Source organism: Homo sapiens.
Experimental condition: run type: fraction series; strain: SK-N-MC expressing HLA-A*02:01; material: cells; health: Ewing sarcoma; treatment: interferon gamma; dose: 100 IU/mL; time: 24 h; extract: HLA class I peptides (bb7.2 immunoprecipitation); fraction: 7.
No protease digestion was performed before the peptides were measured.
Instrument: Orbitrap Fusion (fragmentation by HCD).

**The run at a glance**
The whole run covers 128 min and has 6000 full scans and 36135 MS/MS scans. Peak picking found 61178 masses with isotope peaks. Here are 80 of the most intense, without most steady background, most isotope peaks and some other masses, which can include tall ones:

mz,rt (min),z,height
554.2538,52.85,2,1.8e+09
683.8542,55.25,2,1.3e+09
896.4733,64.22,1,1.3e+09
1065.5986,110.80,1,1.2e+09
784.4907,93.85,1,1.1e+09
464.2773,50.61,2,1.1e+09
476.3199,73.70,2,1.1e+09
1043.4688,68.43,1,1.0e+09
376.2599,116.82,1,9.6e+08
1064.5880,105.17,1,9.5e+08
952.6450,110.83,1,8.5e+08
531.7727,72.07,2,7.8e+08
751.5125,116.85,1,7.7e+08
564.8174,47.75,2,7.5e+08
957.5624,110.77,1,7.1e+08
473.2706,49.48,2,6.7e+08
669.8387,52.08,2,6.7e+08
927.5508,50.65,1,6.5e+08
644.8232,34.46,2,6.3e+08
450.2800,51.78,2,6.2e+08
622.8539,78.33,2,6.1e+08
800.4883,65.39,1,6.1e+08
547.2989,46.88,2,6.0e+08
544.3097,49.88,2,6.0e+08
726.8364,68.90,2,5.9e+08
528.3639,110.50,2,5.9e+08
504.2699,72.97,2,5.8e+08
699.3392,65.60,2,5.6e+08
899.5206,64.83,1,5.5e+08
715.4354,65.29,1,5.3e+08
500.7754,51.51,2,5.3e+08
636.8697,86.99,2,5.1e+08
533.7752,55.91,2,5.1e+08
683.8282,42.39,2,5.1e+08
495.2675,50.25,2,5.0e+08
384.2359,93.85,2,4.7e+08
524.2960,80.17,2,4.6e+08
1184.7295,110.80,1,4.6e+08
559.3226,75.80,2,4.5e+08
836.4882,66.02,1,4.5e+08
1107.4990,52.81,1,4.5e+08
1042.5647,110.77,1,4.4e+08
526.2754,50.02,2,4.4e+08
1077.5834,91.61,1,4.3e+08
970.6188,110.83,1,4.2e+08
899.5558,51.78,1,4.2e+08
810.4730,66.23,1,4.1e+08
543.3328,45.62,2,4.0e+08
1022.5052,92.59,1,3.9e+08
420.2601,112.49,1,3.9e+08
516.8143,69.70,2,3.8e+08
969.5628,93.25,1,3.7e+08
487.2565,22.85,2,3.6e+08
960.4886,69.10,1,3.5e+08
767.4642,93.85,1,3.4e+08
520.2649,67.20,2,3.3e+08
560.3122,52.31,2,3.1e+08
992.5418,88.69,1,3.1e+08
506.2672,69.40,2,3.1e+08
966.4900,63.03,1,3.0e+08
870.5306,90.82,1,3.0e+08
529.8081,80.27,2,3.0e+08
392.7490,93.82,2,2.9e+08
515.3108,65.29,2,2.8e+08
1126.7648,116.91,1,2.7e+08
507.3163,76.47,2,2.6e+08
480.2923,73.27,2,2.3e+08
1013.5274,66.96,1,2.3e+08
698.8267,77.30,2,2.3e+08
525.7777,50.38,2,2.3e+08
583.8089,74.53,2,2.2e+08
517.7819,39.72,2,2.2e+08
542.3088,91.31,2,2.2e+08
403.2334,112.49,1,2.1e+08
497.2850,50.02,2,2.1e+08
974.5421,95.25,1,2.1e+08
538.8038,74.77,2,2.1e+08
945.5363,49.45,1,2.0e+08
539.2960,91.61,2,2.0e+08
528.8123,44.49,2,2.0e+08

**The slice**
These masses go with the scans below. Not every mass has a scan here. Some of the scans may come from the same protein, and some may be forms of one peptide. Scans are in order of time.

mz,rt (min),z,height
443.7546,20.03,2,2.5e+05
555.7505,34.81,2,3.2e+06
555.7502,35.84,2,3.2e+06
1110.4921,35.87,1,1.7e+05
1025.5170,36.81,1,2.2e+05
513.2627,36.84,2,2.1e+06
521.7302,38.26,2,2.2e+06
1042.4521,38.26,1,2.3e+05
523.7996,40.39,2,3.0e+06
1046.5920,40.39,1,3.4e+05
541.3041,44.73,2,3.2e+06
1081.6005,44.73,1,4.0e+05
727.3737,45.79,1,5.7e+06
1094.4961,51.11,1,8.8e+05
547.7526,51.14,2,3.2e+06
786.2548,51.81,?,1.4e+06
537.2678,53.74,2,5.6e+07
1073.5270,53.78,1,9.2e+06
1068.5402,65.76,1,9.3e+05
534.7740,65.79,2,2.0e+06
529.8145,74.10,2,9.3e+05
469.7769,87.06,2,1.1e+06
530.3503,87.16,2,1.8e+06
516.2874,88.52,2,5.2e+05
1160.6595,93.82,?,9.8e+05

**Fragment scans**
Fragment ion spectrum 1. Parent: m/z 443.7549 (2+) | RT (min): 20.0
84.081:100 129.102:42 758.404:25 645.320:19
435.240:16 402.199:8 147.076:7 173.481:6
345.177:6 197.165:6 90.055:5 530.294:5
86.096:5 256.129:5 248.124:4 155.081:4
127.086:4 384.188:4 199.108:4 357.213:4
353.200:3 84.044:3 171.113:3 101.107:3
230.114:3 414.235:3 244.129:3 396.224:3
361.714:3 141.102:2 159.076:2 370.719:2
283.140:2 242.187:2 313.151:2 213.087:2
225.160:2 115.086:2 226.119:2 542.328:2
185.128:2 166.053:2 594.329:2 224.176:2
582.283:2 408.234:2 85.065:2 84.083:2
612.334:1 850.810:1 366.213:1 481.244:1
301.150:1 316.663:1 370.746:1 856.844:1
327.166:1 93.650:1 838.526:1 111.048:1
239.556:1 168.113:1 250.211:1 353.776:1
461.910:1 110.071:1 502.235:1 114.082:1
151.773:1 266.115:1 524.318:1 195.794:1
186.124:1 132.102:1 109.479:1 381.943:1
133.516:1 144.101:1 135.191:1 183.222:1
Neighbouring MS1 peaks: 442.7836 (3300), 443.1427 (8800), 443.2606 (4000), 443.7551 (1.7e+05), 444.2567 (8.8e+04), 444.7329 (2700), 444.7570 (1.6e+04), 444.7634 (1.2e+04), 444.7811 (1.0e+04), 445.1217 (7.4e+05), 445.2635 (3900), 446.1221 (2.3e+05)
Hits:
1. KLDKGPTGA | secure
From: Cyclin-T1 (CCNT1, O60563)
Identified fragments: 84.08 is imm. K-NH3 | 86.10 is imm. L/I | 90.06 is y1 | 101.11 is a1 | 147.08 is y2 | 224.18 is b2-H2O | 225.16 is b2-NH3 | 230.11 is y3-H2O | 242.19 is b2 | 248.12 is y3 | 256.13 is internal GPT | 301.15 is internal DKG | 313.15 is internal GPTG | 327.17 is y4-H2O | 345.18 is y4 | 357.21 is b3 | 361.71 is b7-H2O++ | 370.72 is b7++ | 384.19 is y5-H2O | 402.20 is y5 | 414.24 is internal LDKG | 435.24 is prec-NH3++ | 524.32 is b5-H2O | 530.29 is y6 | 542.33 is b5 | 645.32 is y7 | 758.40 is y8

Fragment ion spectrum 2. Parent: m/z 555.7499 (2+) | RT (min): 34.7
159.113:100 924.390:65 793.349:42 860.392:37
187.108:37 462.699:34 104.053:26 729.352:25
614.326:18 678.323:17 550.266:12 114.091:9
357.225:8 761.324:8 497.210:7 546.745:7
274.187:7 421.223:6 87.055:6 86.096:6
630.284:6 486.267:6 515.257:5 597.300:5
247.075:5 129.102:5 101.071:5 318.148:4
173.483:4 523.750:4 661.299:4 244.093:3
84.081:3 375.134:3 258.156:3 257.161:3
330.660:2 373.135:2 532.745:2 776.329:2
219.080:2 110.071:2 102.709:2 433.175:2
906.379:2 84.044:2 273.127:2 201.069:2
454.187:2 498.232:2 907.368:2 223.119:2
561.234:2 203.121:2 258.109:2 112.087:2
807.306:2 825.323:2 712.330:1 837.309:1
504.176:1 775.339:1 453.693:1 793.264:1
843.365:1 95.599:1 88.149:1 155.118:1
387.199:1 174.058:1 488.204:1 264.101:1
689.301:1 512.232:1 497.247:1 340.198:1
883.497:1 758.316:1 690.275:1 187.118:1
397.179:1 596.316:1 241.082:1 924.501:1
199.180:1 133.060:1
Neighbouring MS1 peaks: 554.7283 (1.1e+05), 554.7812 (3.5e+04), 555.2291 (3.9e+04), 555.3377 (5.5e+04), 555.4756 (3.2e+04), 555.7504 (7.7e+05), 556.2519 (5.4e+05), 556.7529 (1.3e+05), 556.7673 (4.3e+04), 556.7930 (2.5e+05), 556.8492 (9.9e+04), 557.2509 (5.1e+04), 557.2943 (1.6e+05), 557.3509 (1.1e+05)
Hits:
1. SVMDQEM[+15.9949]RV | secure
From: Mitotic spindle assembly checkpoint protein MAD1 (MAD1L1, Q9Y6D9)
Identified fragments: 84.04 is imm. E-H2O | 101.07 is imm. Q | 104.05 is imm. M | 112.09 is imm. R-NH3 | 159.11 is a2 | 187.11 is b2 | 219.08 is internal MD-CO | 244.09 is internal DQ | 247.08 is internal MD | 257.16 is y2-NH3 | 258.11 is internal QE | 274.19 is y2 | 318.15 is b3 | 330.66 is y5-H2O++ | 357.23 is y3-CH4SO | 373.14 is internal DQE | 375.13 is internal MDQ | 397.18 is y6++ | 421.22 is y3 | 433.18 is b4 | 453.69 is y7-H2O++ | 454.19 is y7-NH3++ | 462.70 is y7++ | 486.27 is y4-CH4SO | 488.20 is b8-H2O++ | 497.21 is b8++ | 504.18 is internal MDQE | 512.23 is y8++ | 523.75 is prec-CH4SO++ | 546.75 is prec-H2O++ | 550.27 is y4 | 561.23 is b5 | 614.33 is y5-CH4SO | 661.30 is y5-NH3 | 678.32 is y5 | 690.28 is b6 | 729.35 is y6-CH4SO | 775.34 is y6-H2O | 776.33 is y6-NH3 | 793.35 is y6 | 837.31 is b7 | 860.39 is y7-CH4SO | 906.38 is y7-H2O | 907.37 is y7-NH3 | 924.39 is y7

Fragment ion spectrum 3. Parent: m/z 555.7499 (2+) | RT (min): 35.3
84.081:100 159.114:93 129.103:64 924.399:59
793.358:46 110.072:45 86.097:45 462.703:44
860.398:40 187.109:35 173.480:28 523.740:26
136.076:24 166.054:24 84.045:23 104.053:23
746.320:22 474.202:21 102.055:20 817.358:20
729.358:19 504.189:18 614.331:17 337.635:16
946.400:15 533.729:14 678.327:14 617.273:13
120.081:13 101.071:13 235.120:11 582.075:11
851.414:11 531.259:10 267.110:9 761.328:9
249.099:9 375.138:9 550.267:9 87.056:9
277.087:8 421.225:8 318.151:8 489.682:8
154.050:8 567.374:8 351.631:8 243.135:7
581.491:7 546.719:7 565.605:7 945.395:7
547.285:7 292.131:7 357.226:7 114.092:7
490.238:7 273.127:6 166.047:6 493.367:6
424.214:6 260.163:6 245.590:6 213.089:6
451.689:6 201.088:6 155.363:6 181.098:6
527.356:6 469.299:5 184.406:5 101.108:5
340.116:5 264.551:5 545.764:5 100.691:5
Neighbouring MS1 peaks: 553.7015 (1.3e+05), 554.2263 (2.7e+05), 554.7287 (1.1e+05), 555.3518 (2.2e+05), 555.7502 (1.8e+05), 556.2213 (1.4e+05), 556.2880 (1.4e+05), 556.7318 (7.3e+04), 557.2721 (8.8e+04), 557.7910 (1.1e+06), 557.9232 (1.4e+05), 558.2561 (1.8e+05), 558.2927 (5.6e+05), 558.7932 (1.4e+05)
Same precursor as scan 2. Recurring here: that scan's b2, b3, y3, y4, y5, y6, y7 and y7++.
Hits:
1. SVMDQEM[+15.9949]RV | secure
From: Mitotic spindle assembly checkpoint protein MAD1 (MAD1L1, Q9Y6D9)
Identified fragments: 84.05 is imm. E-H2O | 101.07 is imm. Q | 102.06 is imm. E | 104.05 is imm. M | 159.11 is a2 | 187.11 is b2 | 318.15 is b3 | 357.23 is y3-CH4SO | 375.14 is internal MDQ | 421.23 is y3 | 462.70 is y7++ | 474.20 is internal VMDQ | 550.27 is y4 | 614.33 is y5-CH4SO | 678.33 is y5 | 729.36 is y6-CH4SO | 793.36 is y6 | 860.40 is y7-CH4SO | 924.40 is y7

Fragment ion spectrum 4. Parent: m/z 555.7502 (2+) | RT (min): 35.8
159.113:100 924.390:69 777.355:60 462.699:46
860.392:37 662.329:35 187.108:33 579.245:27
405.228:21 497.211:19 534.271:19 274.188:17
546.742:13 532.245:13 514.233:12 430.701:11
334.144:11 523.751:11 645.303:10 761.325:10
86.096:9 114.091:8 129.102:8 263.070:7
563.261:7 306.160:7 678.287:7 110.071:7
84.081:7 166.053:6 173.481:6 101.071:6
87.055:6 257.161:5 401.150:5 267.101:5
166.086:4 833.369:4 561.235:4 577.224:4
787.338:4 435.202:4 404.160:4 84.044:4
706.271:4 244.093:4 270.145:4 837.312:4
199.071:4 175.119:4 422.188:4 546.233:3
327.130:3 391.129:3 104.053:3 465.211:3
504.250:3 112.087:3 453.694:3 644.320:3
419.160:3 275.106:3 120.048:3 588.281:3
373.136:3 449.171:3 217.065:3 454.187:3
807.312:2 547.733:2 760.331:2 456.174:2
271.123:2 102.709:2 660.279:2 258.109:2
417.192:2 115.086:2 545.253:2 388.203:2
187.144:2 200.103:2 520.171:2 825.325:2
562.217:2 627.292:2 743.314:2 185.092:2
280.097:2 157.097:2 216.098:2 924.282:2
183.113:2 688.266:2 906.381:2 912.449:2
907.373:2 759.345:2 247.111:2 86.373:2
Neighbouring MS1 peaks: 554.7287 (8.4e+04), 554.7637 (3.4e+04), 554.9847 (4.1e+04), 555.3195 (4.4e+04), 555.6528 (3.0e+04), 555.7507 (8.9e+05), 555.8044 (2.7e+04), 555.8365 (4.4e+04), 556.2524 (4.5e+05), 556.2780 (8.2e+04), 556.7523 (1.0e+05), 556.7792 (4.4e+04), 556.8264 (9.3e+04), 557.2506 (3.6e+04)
Same precursor as scan 2. A modification may sit on another residue here, which would move the fragments between the two sites. The peaks in common include scan 2's b2, b7, b8++, y2, y7 and y7++.
Hits:
1. SVM[+15.9949]DQEMRV | secure
From: Mitotic spindle assembly checkpoint protein MAD1 (MAD1L1, Q9Y6D9)
Identified fragments: 84.04 is imm. E-H2O | 101.07 is imm. Q | 104.05 is imm. M | 112.09 is imm. R-NH3 | 159.11 is a2 | 187.11 is b2 | 216.10 is internal DQ-CO | 244.09 is internal DQ | 247.11 is internal VM[+15.9949] | 257.16 is y2-NH3 | 258.11 is internal QE | 263.07 is internal M[+15.9949]D | 270.15 is b3-CH4SO | 274.19 is y2 | 334.14 is b3 | 373.14 is internal DQE | 388.20 is y3-NH3 | 391.13 is internal M[+15.9949]DQ | 405.23 is y3 | 417.19 is internal EMR | 430.70 is y7-CH4SO++ | 449.17 is b4 | 453.69 is y7-H2O++ | 454.19 is y7-NH3++ | 462.70 is y7++ | 497.21 is b8++ | 520.17 is internal M[+15.9949]DQE | 523.75 is prec-CH4SO++ | 534.27 is y4 | 545.25 is internal QEMR | 546.74 is prec-H2O++ | 577.22 is b5 | 644.32 is y5-H2O | 645.30 is y5-NH3 | 662.33 is y5 | 688.27 is b6-H2O | 706.27 is b6 | 759.35 is y6-H2O | 760.33 is y6-NH3 | 777.36 is y6 | 837.31 is b7 | 860.39 is y7-CH4SO | 906.38 is y7-H2O | 907.37 is y7-NH3 | 924.39 is y7

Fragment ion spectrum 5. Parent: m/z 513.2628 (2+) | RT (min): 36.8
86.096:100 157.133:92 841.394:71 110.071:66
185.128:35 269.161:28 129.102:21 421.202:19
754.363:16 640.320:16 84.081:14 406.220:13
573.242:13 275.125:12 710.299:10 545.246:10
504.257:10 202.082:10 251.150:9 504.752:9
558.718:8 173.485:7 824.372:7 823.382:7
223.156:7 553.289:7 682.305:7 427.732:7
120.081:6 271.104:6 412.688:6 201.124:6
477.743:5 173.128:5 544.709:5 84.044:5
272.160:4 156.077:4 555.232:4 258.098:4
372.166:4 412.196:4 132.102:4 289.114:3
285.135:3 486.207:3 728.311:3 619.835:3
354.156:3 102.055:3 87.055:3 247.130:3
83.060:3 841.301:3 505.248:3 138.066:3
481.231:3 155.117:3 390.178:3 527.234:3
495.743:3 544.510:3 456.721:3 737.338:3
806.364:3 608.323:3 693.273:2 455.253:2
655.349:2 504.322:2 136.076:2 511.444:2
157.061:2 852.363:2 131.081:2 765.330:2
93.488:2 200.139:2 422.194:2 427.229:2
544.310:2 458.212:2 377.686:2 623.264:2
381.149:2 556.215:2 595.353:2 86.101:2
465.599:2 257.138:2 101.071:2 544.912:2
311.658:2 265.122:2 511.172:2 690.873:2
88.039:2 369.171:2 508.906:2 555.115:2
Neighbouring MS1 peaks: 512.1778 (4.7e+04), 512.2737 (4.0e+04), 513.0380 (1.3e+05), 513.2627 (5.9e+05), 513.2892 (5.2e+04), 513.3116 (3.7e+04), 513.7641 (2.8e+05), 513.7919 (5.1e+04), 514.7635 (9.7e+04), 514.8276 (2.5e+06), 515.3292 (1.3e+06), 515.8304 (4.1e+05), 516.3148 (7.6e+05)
Hits:
1. ALSNSFHHL | secure
From: TBC1 domain family member 17 (TBC1D17, Q9HA65)
Identified fragments: 86.10 is imm. L/I | 87.06 is imm. N | 110.07 is imm. H | 120.08 is imm. F | 132.10 is y1 | 157.13 is a2 | 173.13 is internal LS-CO | 185.13 is b2 | 201.12 is internal LS | 202.08 is internal SN | 247.13 is internal HH-CO | 251.15 is y2-H2O | 257.14 is internal FH-CO | 269.16 is y2 | 271.10 is internal SNS-H2O | 272.16 is b3 | 275.13 is internal HH | 285.14 is internal FH | 289.11 is internal SNS | 311.66 is y5-H2O++ | 354.16 is internal SFH-H2O | 372.17 is internal SFH | 377.69 is y6++ | 406.22 is y3 | 412.20 is y7-H2O++ | 412.69 is y7-NH3++ | 421.20 is y7++ | 422.19 is internal FHH | 477.74 is y8++ | 486.21 is internal NSFH | 504.26 is prec-H2O++ | 504.75 is prec-NH3++ | 553.29 is y4 | 640.32 is y5 | 737.34 is y6-NH3 | 754.36 is y6 | 823.38 is y7-H2O | 824.37 is y7-NH3 | 841.39 is y7

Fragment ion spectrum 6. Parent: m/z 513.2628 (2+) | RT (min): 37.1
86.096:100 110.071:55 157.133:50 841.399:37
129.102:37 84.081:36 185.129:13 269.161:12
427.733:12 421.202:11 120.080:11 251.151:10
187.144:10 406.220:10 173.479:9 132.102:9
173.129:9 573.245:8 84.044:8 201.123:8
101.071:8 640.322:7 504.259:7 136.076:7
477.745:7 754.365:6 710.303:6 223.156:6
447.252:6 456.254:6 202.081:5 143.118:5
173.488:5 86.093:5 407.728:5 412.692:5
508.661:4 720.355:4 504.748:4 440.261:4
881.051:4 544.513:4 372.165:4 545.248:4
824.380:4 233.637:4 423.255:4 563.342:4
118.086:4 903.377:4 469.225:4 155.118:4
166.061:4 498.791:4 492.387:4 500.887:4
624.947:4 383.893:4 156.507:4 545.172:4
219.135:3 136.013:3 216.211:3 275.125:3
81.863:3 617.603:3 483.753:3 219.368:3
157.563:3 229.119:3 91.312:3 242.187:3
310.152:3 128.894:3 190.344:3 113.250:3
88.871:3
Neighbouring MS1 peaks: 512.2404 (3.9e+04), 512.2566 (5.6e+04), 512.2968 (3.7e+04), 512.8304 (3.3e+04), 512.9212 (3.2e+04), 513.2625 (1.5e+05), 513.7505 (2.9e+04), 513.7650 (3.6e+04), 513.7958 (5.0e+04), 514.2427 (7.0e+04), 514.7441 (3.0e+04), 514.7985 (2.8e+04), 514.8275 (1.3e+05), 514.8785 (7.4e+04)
The same precursor as scan 5 and at about the same time. The peaks in common include scan 5's y1, y2, y3, y5, y6, y7, y7++ and y8++.
Hits:
1. ALSNSFHHL | secure
From: TBC1 domain family member 17 (TBC1D17, Q9HA65)
Identified fragments: 86.10 is imm. L/I | 110.07 is imm. H | 120.08 is imm. F | 132.10 is y1 | 157.13 is a2 | 173.13 is internal LS-CO | 185.13 is b2 | 201.12 is internal LS | 202.08 is internal SN | 251.15 is y2-H2O | 269.16 is y2 | 275.13 is internal HH | 372.17 is internal SFH | 406.22 is y3 | 412.69 is y7-NH3++ | 421.20 is y7++ | 477.75 is y8++ | 504.26 is prec-H2O++ | 504.75 is prec-NH3++ | 640.32 is y5 | 754.37 is y6 | 841.40 is y7

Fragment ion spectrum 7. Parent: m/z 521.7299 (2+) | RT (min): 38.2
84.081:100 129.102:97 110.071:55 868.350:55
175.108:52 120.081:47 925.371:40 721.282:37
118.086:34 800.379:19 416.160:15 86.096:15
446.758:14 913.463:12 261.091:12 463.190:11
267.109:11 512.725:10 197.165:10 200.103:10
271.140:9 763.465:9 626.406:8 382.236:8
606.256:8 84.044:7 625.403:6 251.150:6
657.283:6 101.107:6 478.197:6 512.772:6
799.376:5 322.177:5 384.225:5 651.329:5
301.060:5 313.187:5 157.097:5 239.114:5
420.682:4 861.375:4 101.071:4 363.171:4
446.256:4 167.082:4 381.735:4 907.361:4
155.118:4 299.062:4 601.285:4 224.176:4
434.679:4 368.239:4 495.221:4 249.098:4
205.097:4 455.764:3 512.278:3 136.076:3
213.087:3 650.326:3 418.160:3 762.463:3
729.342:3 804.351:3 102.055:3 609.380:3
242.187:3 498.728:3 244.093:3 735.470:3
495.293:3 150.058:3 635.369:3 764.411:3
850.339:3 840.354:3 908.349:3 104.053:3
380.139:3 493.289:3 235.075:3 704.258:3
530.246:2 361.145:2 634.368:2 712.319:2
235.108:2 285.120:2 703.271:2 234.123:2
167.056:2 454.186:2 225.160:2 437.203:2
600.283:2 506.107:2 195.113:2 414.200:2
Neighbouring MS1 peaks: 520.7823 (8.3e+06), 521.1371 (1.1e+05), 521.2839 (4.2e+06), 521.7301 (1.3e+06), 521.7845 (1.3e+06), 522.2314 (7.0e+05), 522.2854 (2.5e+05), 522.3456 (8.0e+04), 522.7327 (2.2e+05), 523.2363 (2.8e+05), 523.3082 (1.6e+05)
Hits:
1. KSM[+15.9949]DQDFGV | secure
From: Putative segment polarity protein dishevelled homolog DVL1P1 (DVL1P1, P54792) (or a close relative)
Identified fragments: 84.04 is imm. Q-NH3 | 84.08 is imm. K-NH3 | 101.07 is imm. Q | 101.11 is a1 | 104.05 is imm. M | 118.09 is y1 | 120.08 is imm. F | 157.10 is y2-H2O | 175.11 is y2 | 322.18 is y3 | 361.15 is b6++ | 363.17 is b3 | 414.20 is b4-CH4SO | 434.68 is b7++ | 437.20 is y4 | 454.19 is b8-H2O++ | 463.19 is b8++ | 478.20 is b4 | 512.73 is prec-H2O++ | 606.26 is b5 | 657.28 is b6-CH4SO | 703.27 is b6-H2O | 704.26 is b6-NH3 | 721.28 is b6 | 804.35 is b7-CH4SO | 840.35 is a7 | 850.34 is b7-H2O | 861.38 is b8-CH4SO | 868.35 is b7 | 907.36 is b8-H2O | 908.35 is b8-NH3 | 925.37 is b8
Looks chimeric with: KLAQALHEM (2+, m/z 520.78): 150.06 is y1 | 242.19 is b2 | 416.16 is y3 | 600.28 is y5 | 625.40 is b6 | 762.46 is b7 | 799.38 is y7

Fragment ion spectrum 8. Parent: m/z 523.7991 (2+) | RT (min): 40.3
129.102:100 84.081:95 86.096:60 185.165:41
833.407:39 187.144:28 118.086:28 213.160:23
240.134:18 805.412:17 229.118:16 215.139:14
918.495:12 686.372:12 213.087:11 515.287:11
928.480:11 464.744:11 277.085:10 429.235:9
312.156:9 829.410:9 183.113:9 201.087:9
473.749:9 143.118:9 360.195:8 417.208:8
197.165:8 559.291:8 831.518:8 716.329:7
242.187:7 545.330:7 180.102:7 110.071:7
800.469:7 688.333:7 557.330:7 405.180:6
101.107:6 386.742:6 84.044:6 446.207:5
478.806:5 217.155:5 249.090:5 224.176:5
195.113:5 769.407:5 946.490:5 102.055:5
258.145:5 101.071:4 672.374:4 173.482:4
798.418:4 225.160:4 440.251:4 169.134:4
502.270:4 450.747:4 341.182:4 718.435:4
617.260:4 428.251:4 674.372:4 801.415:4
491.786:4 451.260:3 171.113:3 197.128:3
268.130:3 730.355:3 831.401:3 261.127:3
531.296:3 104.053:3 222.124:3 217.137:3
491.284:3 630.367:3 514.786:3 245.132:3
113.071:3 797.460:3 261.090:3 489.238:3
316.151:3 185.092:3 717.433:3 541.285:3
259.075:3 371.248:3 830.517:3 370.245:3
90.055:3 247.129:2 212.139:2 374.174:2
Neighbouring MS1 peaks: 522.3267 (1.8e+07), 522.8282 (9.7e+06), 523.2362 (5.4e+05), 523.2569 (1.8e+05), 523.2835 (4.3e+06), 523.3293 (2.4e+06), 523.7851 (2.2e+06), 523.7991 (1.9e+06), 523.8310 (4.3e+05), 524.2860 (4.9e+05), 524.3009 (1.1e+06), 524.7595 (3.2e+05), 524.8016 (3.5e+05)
Hits:
1. KLMEKGIEV | secure
From: Glutathione S-transferase C-terminal domain-containing protein (GSTCD, Q8NEC7)
Identified fragments: 84.04 is imm. E-H2O | 84.08 is imm. K-NH3 | 86.10 is imm. L/I | 101.11 is a1 | 102.06 is imm. E | 104.05 is imm. M | 118.09 is y1 | 224.18 is b2-H2O | 225.16 is b2-NH3 | 229.12 is y2-H2O | 242.19 is b2 | 247.13 is y2 | 374.17 is internal LME | 428.25 is internal EKGI | 446.21 is internal MEKG | 450.75 is y8-H2O++ | 502.27 is b4 | 515.29 is prec-NH3++ | 545.33 is y5 | 630.37 is b5 | 674.37 is y6 | 800.47 is b7 | 805.41 is y7 | 918.50 is y8

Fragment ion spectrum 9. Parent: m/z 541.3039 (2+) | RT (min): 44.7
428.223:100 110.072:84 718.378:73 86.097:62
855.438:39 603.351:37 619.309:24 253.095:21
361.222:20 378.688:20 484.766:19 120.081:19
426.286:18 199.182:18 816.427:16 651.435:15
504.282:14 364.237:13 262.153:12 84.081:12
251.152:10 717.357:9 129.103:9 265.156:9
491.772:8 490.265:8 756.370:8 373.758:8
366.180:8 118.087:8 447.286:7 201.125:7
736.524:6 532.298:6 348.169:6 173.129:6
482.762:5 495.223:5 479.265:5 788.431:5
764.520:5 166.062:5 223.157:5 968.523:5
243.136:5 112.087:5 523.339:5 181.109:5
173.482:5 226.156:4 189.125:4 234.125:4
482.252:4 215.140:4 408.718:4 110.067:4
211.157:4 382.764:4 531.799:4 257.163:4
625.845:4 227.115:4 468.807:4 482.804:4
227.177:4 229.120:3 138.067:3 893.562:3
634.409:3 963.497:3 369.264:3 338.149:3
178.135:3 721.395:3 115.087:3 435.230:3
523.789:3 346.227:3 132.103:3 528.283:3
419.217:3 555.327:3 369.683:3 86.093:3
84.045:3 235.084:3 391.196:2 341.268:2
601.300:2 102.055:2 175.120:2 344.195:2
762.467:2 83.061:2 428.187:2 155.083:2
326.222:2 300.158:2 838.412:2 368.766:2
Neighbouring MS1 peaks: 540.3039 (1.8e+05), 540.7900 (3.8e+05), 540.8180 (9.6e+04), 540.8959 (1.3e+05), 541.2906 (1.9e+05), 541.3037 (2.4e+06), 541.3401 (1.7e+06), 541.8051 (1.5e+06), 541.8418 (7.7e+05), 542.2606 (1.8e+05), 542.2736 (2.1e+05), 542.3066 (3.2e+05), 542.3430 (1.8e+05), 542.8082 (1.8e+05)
Hits:
1. ILHDLESRV | secure
From: Myosin-10 (MYH10, P35580)
Identified fragments: 84.05 is imm. E-H2O | 86.10 is imm. L/I | 102.06 is imm. E | 110.07 is imm. H | 112.09 is imm. R-NH3 | 118.09 is y1 | 199.18 is a2 | 201.13 is internal DL-CO | 215.14 is internal LE-CO | 223.16 is internal LH-CO | 227.18 is b2 | 229.12 is internal DL | 243.14 is internal LE | 251.15 is internal LH | 253.10 is internal HD | 257.16 is y2-NH3 | 344.20 is y3-NH3 | 346.23 is b3-H2O | 361.22 is y3 | 364.24 is b3 | 366.18 is internal LHD | 419.22 is y7-H2O++ | 428.22 is y7++ | 479.27 is b4 | 482.76 is b8++ | 484.77 is y8++ | 490.27 is y4 | 495.22 is internal HDLE | 532.30 is prec-H2O++ | 603.35 is y5 | 718.38 is y6 | 721.40 is b6 | 838.41 is y7-NH3 | 855.44 is y7 | 968.52 is y8
Looks chimeric with: RVLGPKIEAV (2+, m/z 541.34): 189.13 is y2 | 369.26 is b3 | 426.29 is b4 | 523.34 is b5 | 651.44 is b6 | 764.52 is b7 | 893.56 is b8

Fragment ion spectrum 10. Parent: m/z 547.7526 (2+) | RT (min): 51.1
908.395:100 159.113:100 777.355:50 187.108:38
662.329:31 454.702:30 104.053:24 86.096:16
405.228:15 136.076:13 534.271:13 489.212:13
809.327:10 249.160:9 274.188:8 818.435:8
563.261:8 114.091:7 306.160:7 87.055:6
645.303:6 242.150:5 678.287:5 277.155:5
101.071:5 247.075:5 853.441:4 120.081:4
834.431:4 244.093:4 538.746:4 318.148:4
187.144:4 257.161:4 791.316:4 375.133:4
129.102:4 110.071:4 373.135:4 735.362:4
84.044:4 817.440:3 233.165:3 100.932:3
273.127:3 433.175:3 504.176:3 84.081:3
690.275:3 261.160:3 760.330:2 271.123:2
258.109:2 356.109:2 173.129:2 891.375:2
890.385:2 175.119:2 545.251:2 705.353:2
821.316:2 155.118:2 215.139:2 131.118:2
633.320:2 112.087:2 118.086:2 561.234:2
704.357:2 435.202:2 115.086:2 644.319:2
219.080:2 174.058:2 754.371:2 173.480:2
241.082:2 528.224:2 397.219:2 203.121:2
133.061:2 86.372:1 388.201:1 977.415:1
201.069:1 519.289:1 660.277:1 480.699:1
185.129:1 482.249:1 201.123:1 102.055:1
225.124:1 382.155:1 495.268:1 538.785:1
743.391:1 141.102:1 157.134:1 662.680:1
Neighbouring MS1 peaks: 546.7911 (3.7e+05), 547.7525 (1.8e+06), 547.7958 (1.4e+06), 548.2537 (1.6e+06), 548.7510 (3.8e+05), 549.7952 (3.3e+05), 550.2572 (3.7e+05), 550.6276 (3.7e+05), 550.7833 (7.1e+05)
Relative to scan 2, the neutral mass is about 15.99 Da lighter. The peaks in common include that scan's b2, b3, b4, b5, b6 and y2. Moved by the same mass, divided by the ion's charge: that scan's b7 to 821.32, b8++ to 489.21, y3 to 405.23, y4 to 534.27, y5 to 662.33.
Hits:
1. SVMDQEMRV | secure
From: Mitotic spindle assembly checkpoint protein MAD1 (MAD1L1, Q9Y6D9)
Identified fragments: 84.04 is imm. E-H2O | 101.07 is imm. Q | 102.06 is imm. E | 104.05 is imm. M | 112.09 is imm. R-NH3 | 118.09 is y1 | 159.11 is a2 | 187.11 is b2 | 219.08 is internal MD-CO | 244.09 is internal DQ | 247.08 is internal MD | 257.16 is y2-NH3 | 258.11 is internal QE | 274.19 is y2 | 318.15 is b3 | 373.14 is internal DQE | 375.13 is internal MDQ | 388.20 is y3-NH3 | 405.23 is y3 | 433.18 is b4 | 454.70 is y7++ | 480.70 is b8-NH3++ | 489.21 is b8++ | 504.18 is internal MDQE | 534.27 is y4 | 538.75 is prec-H2O++ | 545.25 is internal QEMR | 561.23 is b5 | 644.32 is y5-H2O | 645.30 is y5-NH3 | 662.33 is y5 | 690.28 is b6 | 760.33 is y6-NH3 | 777.36 is y6 | 821.32 is b7 | 890.39 is y7-H2O | 891.38 is y7-NH3 | 908.40 is y7 | 977.42 is b8

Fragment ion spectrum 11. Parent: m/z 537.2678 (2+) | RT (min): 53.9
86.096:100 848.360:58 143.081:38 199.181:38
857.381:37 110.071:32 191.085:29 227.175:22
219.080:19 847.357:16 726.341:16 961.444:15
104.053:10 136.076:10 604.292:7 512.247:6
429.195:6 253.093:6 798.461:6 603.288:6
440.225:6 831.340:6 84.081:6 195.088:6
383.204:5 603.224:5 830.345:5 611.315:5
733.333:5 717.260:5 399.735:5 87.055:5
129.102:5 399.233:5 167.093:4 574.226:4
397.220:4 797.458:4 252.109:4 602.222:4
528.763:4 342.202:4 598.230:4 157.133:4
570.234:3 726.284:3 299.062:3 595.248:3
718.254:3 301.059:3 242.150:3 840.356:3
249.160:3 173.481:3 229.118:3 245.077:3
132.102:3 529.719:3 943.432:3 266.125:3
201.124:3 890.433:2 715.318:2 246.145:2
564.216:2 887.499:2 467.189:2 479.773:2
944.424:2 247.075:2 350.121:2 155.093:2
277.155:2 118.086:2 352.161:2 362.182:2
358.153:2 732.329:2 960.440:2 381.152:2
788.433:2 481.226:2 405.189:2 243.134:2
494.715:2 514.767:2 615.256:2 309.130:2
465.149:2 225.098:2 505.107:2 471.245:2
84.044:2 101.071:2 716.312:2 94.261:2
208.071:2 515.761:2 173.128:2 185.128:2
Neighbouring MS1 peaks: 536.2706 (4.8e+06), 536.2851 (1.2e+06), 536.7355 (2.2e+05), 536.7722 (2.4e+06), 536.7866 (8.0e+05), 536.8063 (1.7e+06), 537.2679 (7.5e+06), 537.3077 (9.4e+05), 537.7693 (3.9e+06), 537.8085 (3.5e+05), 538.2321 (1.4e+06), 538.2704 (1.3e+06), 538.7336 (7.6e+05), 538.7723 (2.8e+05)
Hits:
1. ILDEYGHNL | secure
From: Neuralized-like protein 4 (NEURL4, Q96JN8)
Identified fragments: 84.04 is imm. E-H2O | 86.10 is imm. L/I | 87.06 is imm. N | 110.07 is imm. H | 132.10 is y1 | 136.08 is imm. Y | 199.18 is a2 | 227.18 is b2 | 229.12 is y2-NH3 | 246.15 is y2 | 309.13 is internal GHN | 342.20 is b3 | 358.15 is y6-NH3++ | 383.20 is y3 | 440.23 is y4 | 471.25 is b4 | 603.29 is y5 | 732.33 is y6 | 847.36 is y7 | 960.44 is y8
Looks chimeric with: SMMDVDHQI (2+, m/z 538.23): 219.08 is b2 | 350.12 is b3 | 397.22 is y3 | 465.15 is b4 | 512.25 is y4 | 564.22 is b5 | 611.32 is y5 | 726.34 is y6 | 857.38 is y7

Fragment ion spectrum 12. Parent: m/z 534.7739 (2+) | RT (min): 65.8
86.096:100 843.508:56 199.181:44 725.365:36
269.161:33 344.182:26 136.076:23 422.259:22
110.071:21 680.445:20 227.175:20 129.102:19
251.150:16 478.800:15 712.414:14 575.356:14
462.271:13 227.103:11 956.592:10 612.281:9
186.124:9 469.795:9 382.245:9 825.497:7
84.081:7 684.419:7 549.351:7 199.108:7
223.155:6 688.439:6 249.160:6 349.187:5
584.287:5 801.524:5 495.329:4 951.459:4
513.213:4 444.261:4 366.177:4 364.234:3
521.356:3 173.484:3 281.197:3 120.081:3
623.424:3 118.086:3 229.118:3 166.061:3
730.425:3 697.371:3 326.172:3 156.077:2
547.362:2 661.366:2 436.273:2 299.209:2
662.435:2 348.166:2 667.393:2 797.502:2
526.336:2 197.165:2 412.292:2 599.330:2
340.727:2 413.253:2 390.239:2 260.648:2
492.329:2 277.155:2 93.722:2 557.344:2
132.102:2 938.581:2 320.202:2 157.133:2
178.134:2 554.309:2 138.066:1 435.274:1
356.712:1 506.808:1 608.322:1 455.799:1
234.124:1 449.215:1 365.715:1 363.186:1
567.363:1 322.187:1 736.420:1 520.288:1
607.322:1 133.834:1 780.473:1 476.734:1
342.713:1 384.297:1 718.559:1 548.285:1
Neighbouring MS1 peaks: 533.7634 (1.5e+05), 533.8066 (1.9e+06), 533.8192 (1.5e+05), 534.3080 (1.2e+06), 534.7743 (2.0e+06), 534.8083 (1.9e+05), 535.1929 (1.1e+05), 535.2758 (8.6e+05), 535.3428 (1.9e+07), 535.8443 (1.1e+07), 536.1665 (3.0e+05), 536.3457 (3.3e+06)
Hits:
1. HLDM[+15.9949]VLPEV | secure
From: Inositol hexakisphosphate kinase 1 (IP6K1, Q92551)
Identified fragments: 86.10 is imm. L/I | 110.07 is imm. H | 118.09 is y1 | 223.16 is a2 | 229.12 is y2-H2O | 251.15 is b2 | 326.17 is y3-H2O | 344.18 is y3 | 348.17 is b3-H2O | 363.19 is b6++ | 366.18 is b3 | 449.22 is b4-CH4SO | 513.21 is b4 | 548.29 is b5-CH4SO | 584.29 is a5 | 612.28 is b5 | 661.37 is b6-CH4SO | 697.37 is a6 | 725.37 is b6 | 951.46 is b8
Looks chimeric with: ILYGKIIHL (2+, m/z 535.34): 132.10 is y1 | 227.18 is b2 | 269.16 is y2 | 382.25 is y3 | 390.24 is b3 | 495.33 is y4 | 575.36 is b5 | 623.42 is y5 | 680.45 is y6 | 688.44 is b6 | 801.52 is b7 | 843.51 is y7 | 938.58 is b8 | 956.59 is y8

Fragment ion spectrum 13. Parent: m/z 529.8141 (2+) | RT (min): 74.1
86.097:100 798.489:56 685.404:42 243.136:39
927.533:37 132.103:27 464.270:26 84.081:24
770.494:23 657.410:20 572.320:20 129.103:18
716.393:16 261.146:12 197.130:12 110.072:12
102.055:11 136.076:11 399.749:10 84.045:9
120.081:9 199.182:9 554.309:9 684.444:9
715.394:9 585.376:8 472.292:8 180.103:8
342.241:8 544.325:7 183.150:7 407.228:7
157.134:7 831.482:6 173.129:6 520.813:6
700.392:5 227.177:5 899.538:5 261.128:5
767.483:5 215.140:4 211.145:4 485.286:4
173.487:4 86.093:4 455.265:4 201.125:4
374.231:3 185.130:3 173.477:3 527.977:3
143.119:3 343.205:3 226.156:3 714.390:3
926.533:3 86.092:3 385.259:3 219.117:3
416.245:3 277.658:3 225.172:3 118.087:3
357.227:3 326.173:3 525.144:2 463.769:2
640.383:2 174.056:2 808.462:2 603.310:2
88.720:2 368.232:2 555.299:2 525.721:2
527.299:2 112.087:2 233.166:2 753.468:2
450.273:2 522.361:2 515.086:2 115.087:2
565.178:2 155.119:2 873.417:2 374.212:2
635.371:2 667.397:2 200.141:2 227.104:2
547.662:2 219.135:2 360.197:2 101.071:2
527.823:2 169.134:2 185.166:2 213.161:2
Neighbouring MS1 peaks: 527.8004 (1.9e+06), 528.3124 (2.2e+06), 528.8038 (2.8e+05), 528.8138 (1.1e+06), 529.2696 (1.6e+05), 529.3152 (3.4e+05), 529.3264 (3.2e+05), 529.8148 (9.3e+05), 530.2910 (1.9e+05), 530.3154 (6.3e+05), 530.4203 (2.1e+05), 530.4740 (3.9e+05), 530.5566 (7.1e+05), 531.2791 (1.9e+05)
Hits:
1. RLSQSLLEL | probable
From: ATP-dependent RNA helicase DHX30 (DHX30, Q7L2E3)
Identified fragments: 84.05 is imm. E-H2O | 86.10 is imm. L/I | 101.07 is imm. Q | 102.06 is imm. E | 112.09 is imm. R-NH3 | 132.10 is y1 | 173.13 is internal LS-CO | 199.18 is internal LL-CO | 201.13 is internal LS | 227.18 is internal LL | 243.14 is y2-H2O | 261.15 is y2 | 277.66 is b5-H2O++ | 343.21 is b6++ | 357.23 is b3 | 374.23 is y3 | 399.75 is b7++ | 455.27 is b8-H2O++ | 464.27 is b8++ | 485.29 is b4 | 520.81 is prec-H2O++ | 544.33 is a5 | 554.31 is b5-H2O | 572.32 is b5 | 657.41 is a6 | 667.40 is b6-H2O | 685.40 is b6 | 770.49 is a7 | 798.49 is b7 | 899.54 is a8 | 927.53 is b8

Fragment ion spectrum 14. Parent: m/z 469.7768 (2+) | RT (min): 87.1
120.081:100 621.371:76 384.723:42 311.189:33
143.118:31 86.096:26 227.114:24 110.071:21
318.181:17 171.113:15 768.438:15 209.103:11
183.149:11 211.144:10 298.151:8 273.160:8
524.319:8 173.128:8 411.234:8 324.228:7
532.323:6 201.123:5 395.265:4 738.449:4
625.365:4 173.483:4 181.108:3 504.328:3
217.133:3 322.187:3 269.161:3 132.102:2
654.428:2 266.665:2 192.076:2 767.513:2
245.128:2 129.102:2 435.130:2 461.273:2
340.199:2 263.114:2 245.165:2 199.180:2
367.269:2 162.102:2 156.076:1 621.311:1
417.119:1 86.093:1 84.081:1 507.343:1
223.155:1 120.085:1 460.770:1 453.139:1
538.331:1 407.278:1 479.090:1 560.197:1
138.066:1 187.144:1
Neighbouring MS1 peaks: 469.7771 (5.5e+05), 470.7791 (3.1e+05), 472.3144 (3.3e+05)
Hits:
1. GLFPLLAHA | secure
From: Protein DOP1B (DOP1B, Q9Y3R5)
Identified fragments: 86.10 is imm. L/I | 110.07 is imm. H | 120.08 is imm. F | 143.12 is a2 | 171.11 is b2 | 183.15 is internal PL-CO | 209.10 is y2-H2O | 211.14 is internal PL | 217.13 is internal FP-CO | 227.11 is y2 | 245.13 is internal FP | 298.15 is y3 | 311.19 is y6++ | 318.18 is b3 | 322.19 is internal LAH | 324.23 is internal PLL | 384.72 is y7++ | 395.27 is internal PLLA | 411.23 is y4 | 460.77 is prec-H2O++ | 524.32 is y5 | 532.32 is internal PLLAH | 621.37 is y6 | 768.44 is y7

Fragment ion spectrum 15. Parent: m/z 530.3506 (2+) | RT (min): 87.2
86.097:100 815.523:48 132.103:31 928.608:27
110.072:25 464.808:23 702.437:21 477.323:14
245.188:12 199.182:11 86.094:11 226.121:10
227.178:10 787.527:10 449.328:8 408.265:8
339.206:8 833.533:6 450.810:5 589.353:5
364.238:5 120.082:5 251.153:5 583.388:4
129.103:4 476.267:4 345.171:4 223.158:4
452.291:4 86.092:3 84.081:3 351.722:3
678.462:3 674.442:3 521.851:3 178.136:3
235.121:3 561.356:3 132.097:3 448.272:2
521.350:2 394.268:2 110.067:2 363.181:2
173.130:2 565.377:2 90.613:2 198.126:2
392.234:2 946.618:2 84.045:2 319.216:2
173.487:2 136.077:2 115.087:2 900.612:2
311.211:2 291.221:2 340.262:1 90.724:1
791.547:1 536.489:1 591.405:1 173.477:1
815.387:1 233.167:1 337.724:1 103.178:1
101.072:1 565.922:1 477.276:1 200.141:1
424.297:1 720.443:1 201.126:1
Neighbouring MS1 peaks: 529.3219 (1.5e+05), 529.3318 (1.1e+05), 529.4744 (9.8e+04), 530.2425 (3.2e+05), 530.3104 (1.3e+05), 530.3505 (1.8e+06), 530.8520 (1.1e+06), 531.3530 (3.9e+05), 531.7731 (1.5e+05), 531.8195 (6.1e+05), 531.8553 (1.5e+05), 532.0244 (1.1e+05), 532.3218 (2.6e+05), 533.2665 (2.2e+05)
Hits:
1. ILLHPQLLL | probable
From: Dermatan-sulfate epimerase (DSE, Q9UL01)
Identified fragments: 84.05 is imm. Q-NH3 | 86.10 is imm. L/I | 101.07 is imm. Q | 110.07 is imm. H | 132.10 is y1 | 198.13 is internal PQ-CO | 199.18 is a2 | 223.16 is internal LH-CO | 226.12 is internal PQ | 227.18 is b2 | 235.12 is internal HP | 245.19 is y2 | 251.15 is internal LH | 339.21 is internal PQL | 340.26 is b3 | 351.72 is b6++ | 363.18 is internal HPQ | 364.24 is internal LLH | 408.27 is b7++ | 449.33 is a4 | 452.29 is internal PQLL | 464.81 is b8++ | 476.27 is internal LHPQ | 477.32 is b4 | 521.35 is prec-H2O++ | 521.85 is prec-H2O++ M+1 | 583.39 is y5 | 674.44 is a6 | 702.44 is b6 | 720.44 is y6 | 787.53 is a7 | 815.52 is b7 | 833.53 is y7 | 900.61 is a8 | 928.61 is b8 | 946.62 is y8

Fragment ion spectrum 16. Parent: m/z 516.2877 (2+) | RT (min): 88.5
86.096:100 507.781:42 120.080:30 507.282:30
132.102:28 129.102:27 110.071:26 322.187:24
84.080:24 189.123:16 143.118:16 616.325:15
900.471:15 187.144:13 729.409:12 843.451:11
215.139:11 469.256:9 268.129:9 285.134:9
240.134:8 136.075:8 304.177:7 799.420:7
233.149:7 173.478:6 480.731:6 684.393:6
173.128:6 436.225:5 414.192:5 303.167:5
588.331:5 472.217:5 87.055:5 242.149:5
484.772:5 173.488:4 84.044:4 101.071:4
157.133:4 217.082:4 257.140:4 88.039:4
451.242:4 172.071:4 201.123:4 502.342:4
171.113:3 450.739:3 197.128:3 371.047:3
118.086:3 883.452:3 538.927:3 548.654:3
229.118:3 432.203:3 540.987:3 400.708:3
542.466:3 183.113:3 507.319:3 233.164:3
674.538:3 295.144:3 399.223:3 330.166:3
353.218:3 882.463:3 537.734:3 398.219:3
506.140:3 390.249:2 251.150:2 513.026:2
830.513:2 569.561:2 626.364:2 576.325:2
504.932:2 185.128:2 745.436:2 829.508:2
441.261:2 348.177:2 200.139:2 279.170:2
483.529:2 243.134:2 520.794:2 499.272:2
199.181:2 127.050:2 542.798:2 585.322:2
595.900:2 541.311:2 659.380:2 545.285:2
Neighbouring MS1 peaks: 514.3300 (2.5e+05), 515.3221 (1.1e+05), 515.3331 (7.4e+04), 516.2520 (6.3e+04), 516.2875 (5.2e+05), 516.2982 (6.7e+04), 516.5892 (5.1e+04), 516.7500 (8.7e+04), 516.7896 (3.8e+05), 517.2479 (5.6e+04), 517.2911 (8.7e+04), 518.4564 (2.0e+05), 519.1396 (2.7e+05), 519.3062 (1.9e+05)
Hits:
1. ALHFFINGI | probable
From: Neuralized-like protein 4 (NEURL4, Q96JN8)
Identified fragments: 86.10 is imm. L/I | 87.06 is imm. N | 110.07 is imm. H | 120.08 is imm. F | 132.10 is y1 | 157.13 is a2 | 171.11 is y2-H2O | 172.07 is internal NG | 185.13 is b2 | 189.12 is y2 | 251.15 is internal LH | 257.14 is internal HF-CO | 285.13 is internal HF | 295.14 is internal FF | 303.17 is y3 | 304.18 is b3-H2O | 322.19 is b3 | 398.22 is internal LHF | 399.22 is y4-NH3 | 432.20 is internal HFF | 441.26 is a4 | 450.74 is b8++ | 451.24 is b4-H2O | 469.26 is b4 | 507.28 is prec-H2O++ | 545.29 is internal LHFF | 588.33 is a5 | 616.33 is b5 | 729.41 is b6 | 843.45 is b7 | 882.46 is b8-H2O | 883.45 is b8-NH3 | 900.47 is b8

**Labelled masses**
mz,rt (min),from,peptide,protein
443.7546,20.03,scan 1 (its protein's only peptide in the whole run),KLDKGPTGA,CCNT1 (rests on one peptide)
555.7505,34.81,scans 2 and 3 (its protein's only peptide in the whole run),SVMDQEM[+15.9949]RV,MAD1L1 (rests on one peptide)
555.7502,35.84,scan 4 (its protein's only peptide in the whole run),SVM[+15.9949]DQEMRV,MAD1L1 (rests on one peptide)
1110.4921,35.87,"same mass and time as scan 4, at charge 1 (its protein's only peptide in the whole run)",SVM[+15.9949]DQEMRV,MAD1L1 (rests on one peptide)
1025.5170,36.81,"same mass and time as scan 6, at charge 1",ALSNSFHHL,TBC1D17
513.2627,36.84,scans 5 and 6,ALSNSFHHL,TBC1D17
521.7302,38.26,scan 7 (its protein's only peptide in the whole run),KSM[+15.9949]DQDFGV,DVL1P1 (or a close relative) (rests on one peptide)
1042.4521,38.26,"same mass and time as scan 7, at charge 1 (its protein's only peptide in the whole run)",KSM[+15.9949]DQDFGV,DVL1P1 (or a close relative) (rests on one peptide)
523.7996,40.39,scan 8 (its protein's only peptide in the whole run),KLMEKGIEV,GSTCD (rests on one peptide)
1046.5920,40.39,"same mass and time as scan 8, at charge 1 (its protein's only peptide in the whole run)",KLMEKGIEV,GSTCD (rests on one peptide)
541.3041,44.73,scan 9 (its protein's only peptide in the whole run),ILHDLESRV,MYH10 (rests on one peptide)
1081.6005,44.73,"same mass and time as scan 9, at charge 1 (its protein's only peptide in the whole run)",ILHDLESRV,MYH10 (rests on one peptide)
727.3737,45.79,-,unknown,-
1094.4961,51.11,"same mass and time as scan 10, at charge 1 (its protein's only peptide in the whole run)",SVMDQEMRV,MAD1L1 (rests on one peptide)
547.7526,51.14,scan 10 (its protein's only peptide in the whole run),SVMDQEMRV,MAD1L1 (rests on one peptide)
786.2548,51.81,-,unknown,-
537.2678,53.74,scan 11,ILDEYGHNL,NEURL4
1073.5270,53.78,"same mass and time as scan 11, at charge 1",ILDEYGHNL,NEURL4
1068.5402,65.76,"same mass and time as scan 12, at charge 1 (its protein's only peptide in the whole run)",HLDM[+15.9949]VLPEV,IP6K1 (rests on one peptide)
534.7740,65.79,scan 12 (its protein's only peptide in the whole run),HLDM[+15.9949]VLPEV,IP6K1 (rests on one peptide)
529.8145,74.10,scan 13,RLSQSLLEL,DHX30
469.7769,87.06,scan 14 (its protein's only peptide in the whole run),GLFPLLAHA,DOP1B (rests on one peptide)
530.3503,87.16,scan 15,ILLHPQLLL,DSE
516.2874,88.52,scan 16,ALHFFINGI,NEURL4
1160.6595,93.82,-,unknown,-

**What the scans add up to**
- Scans 11 and 16: 2 peptides of Neuralized-like protein 4 (NEURL4, Q96JN8). These scans cover residues 445-453 and 621-629 of its 1562 residues.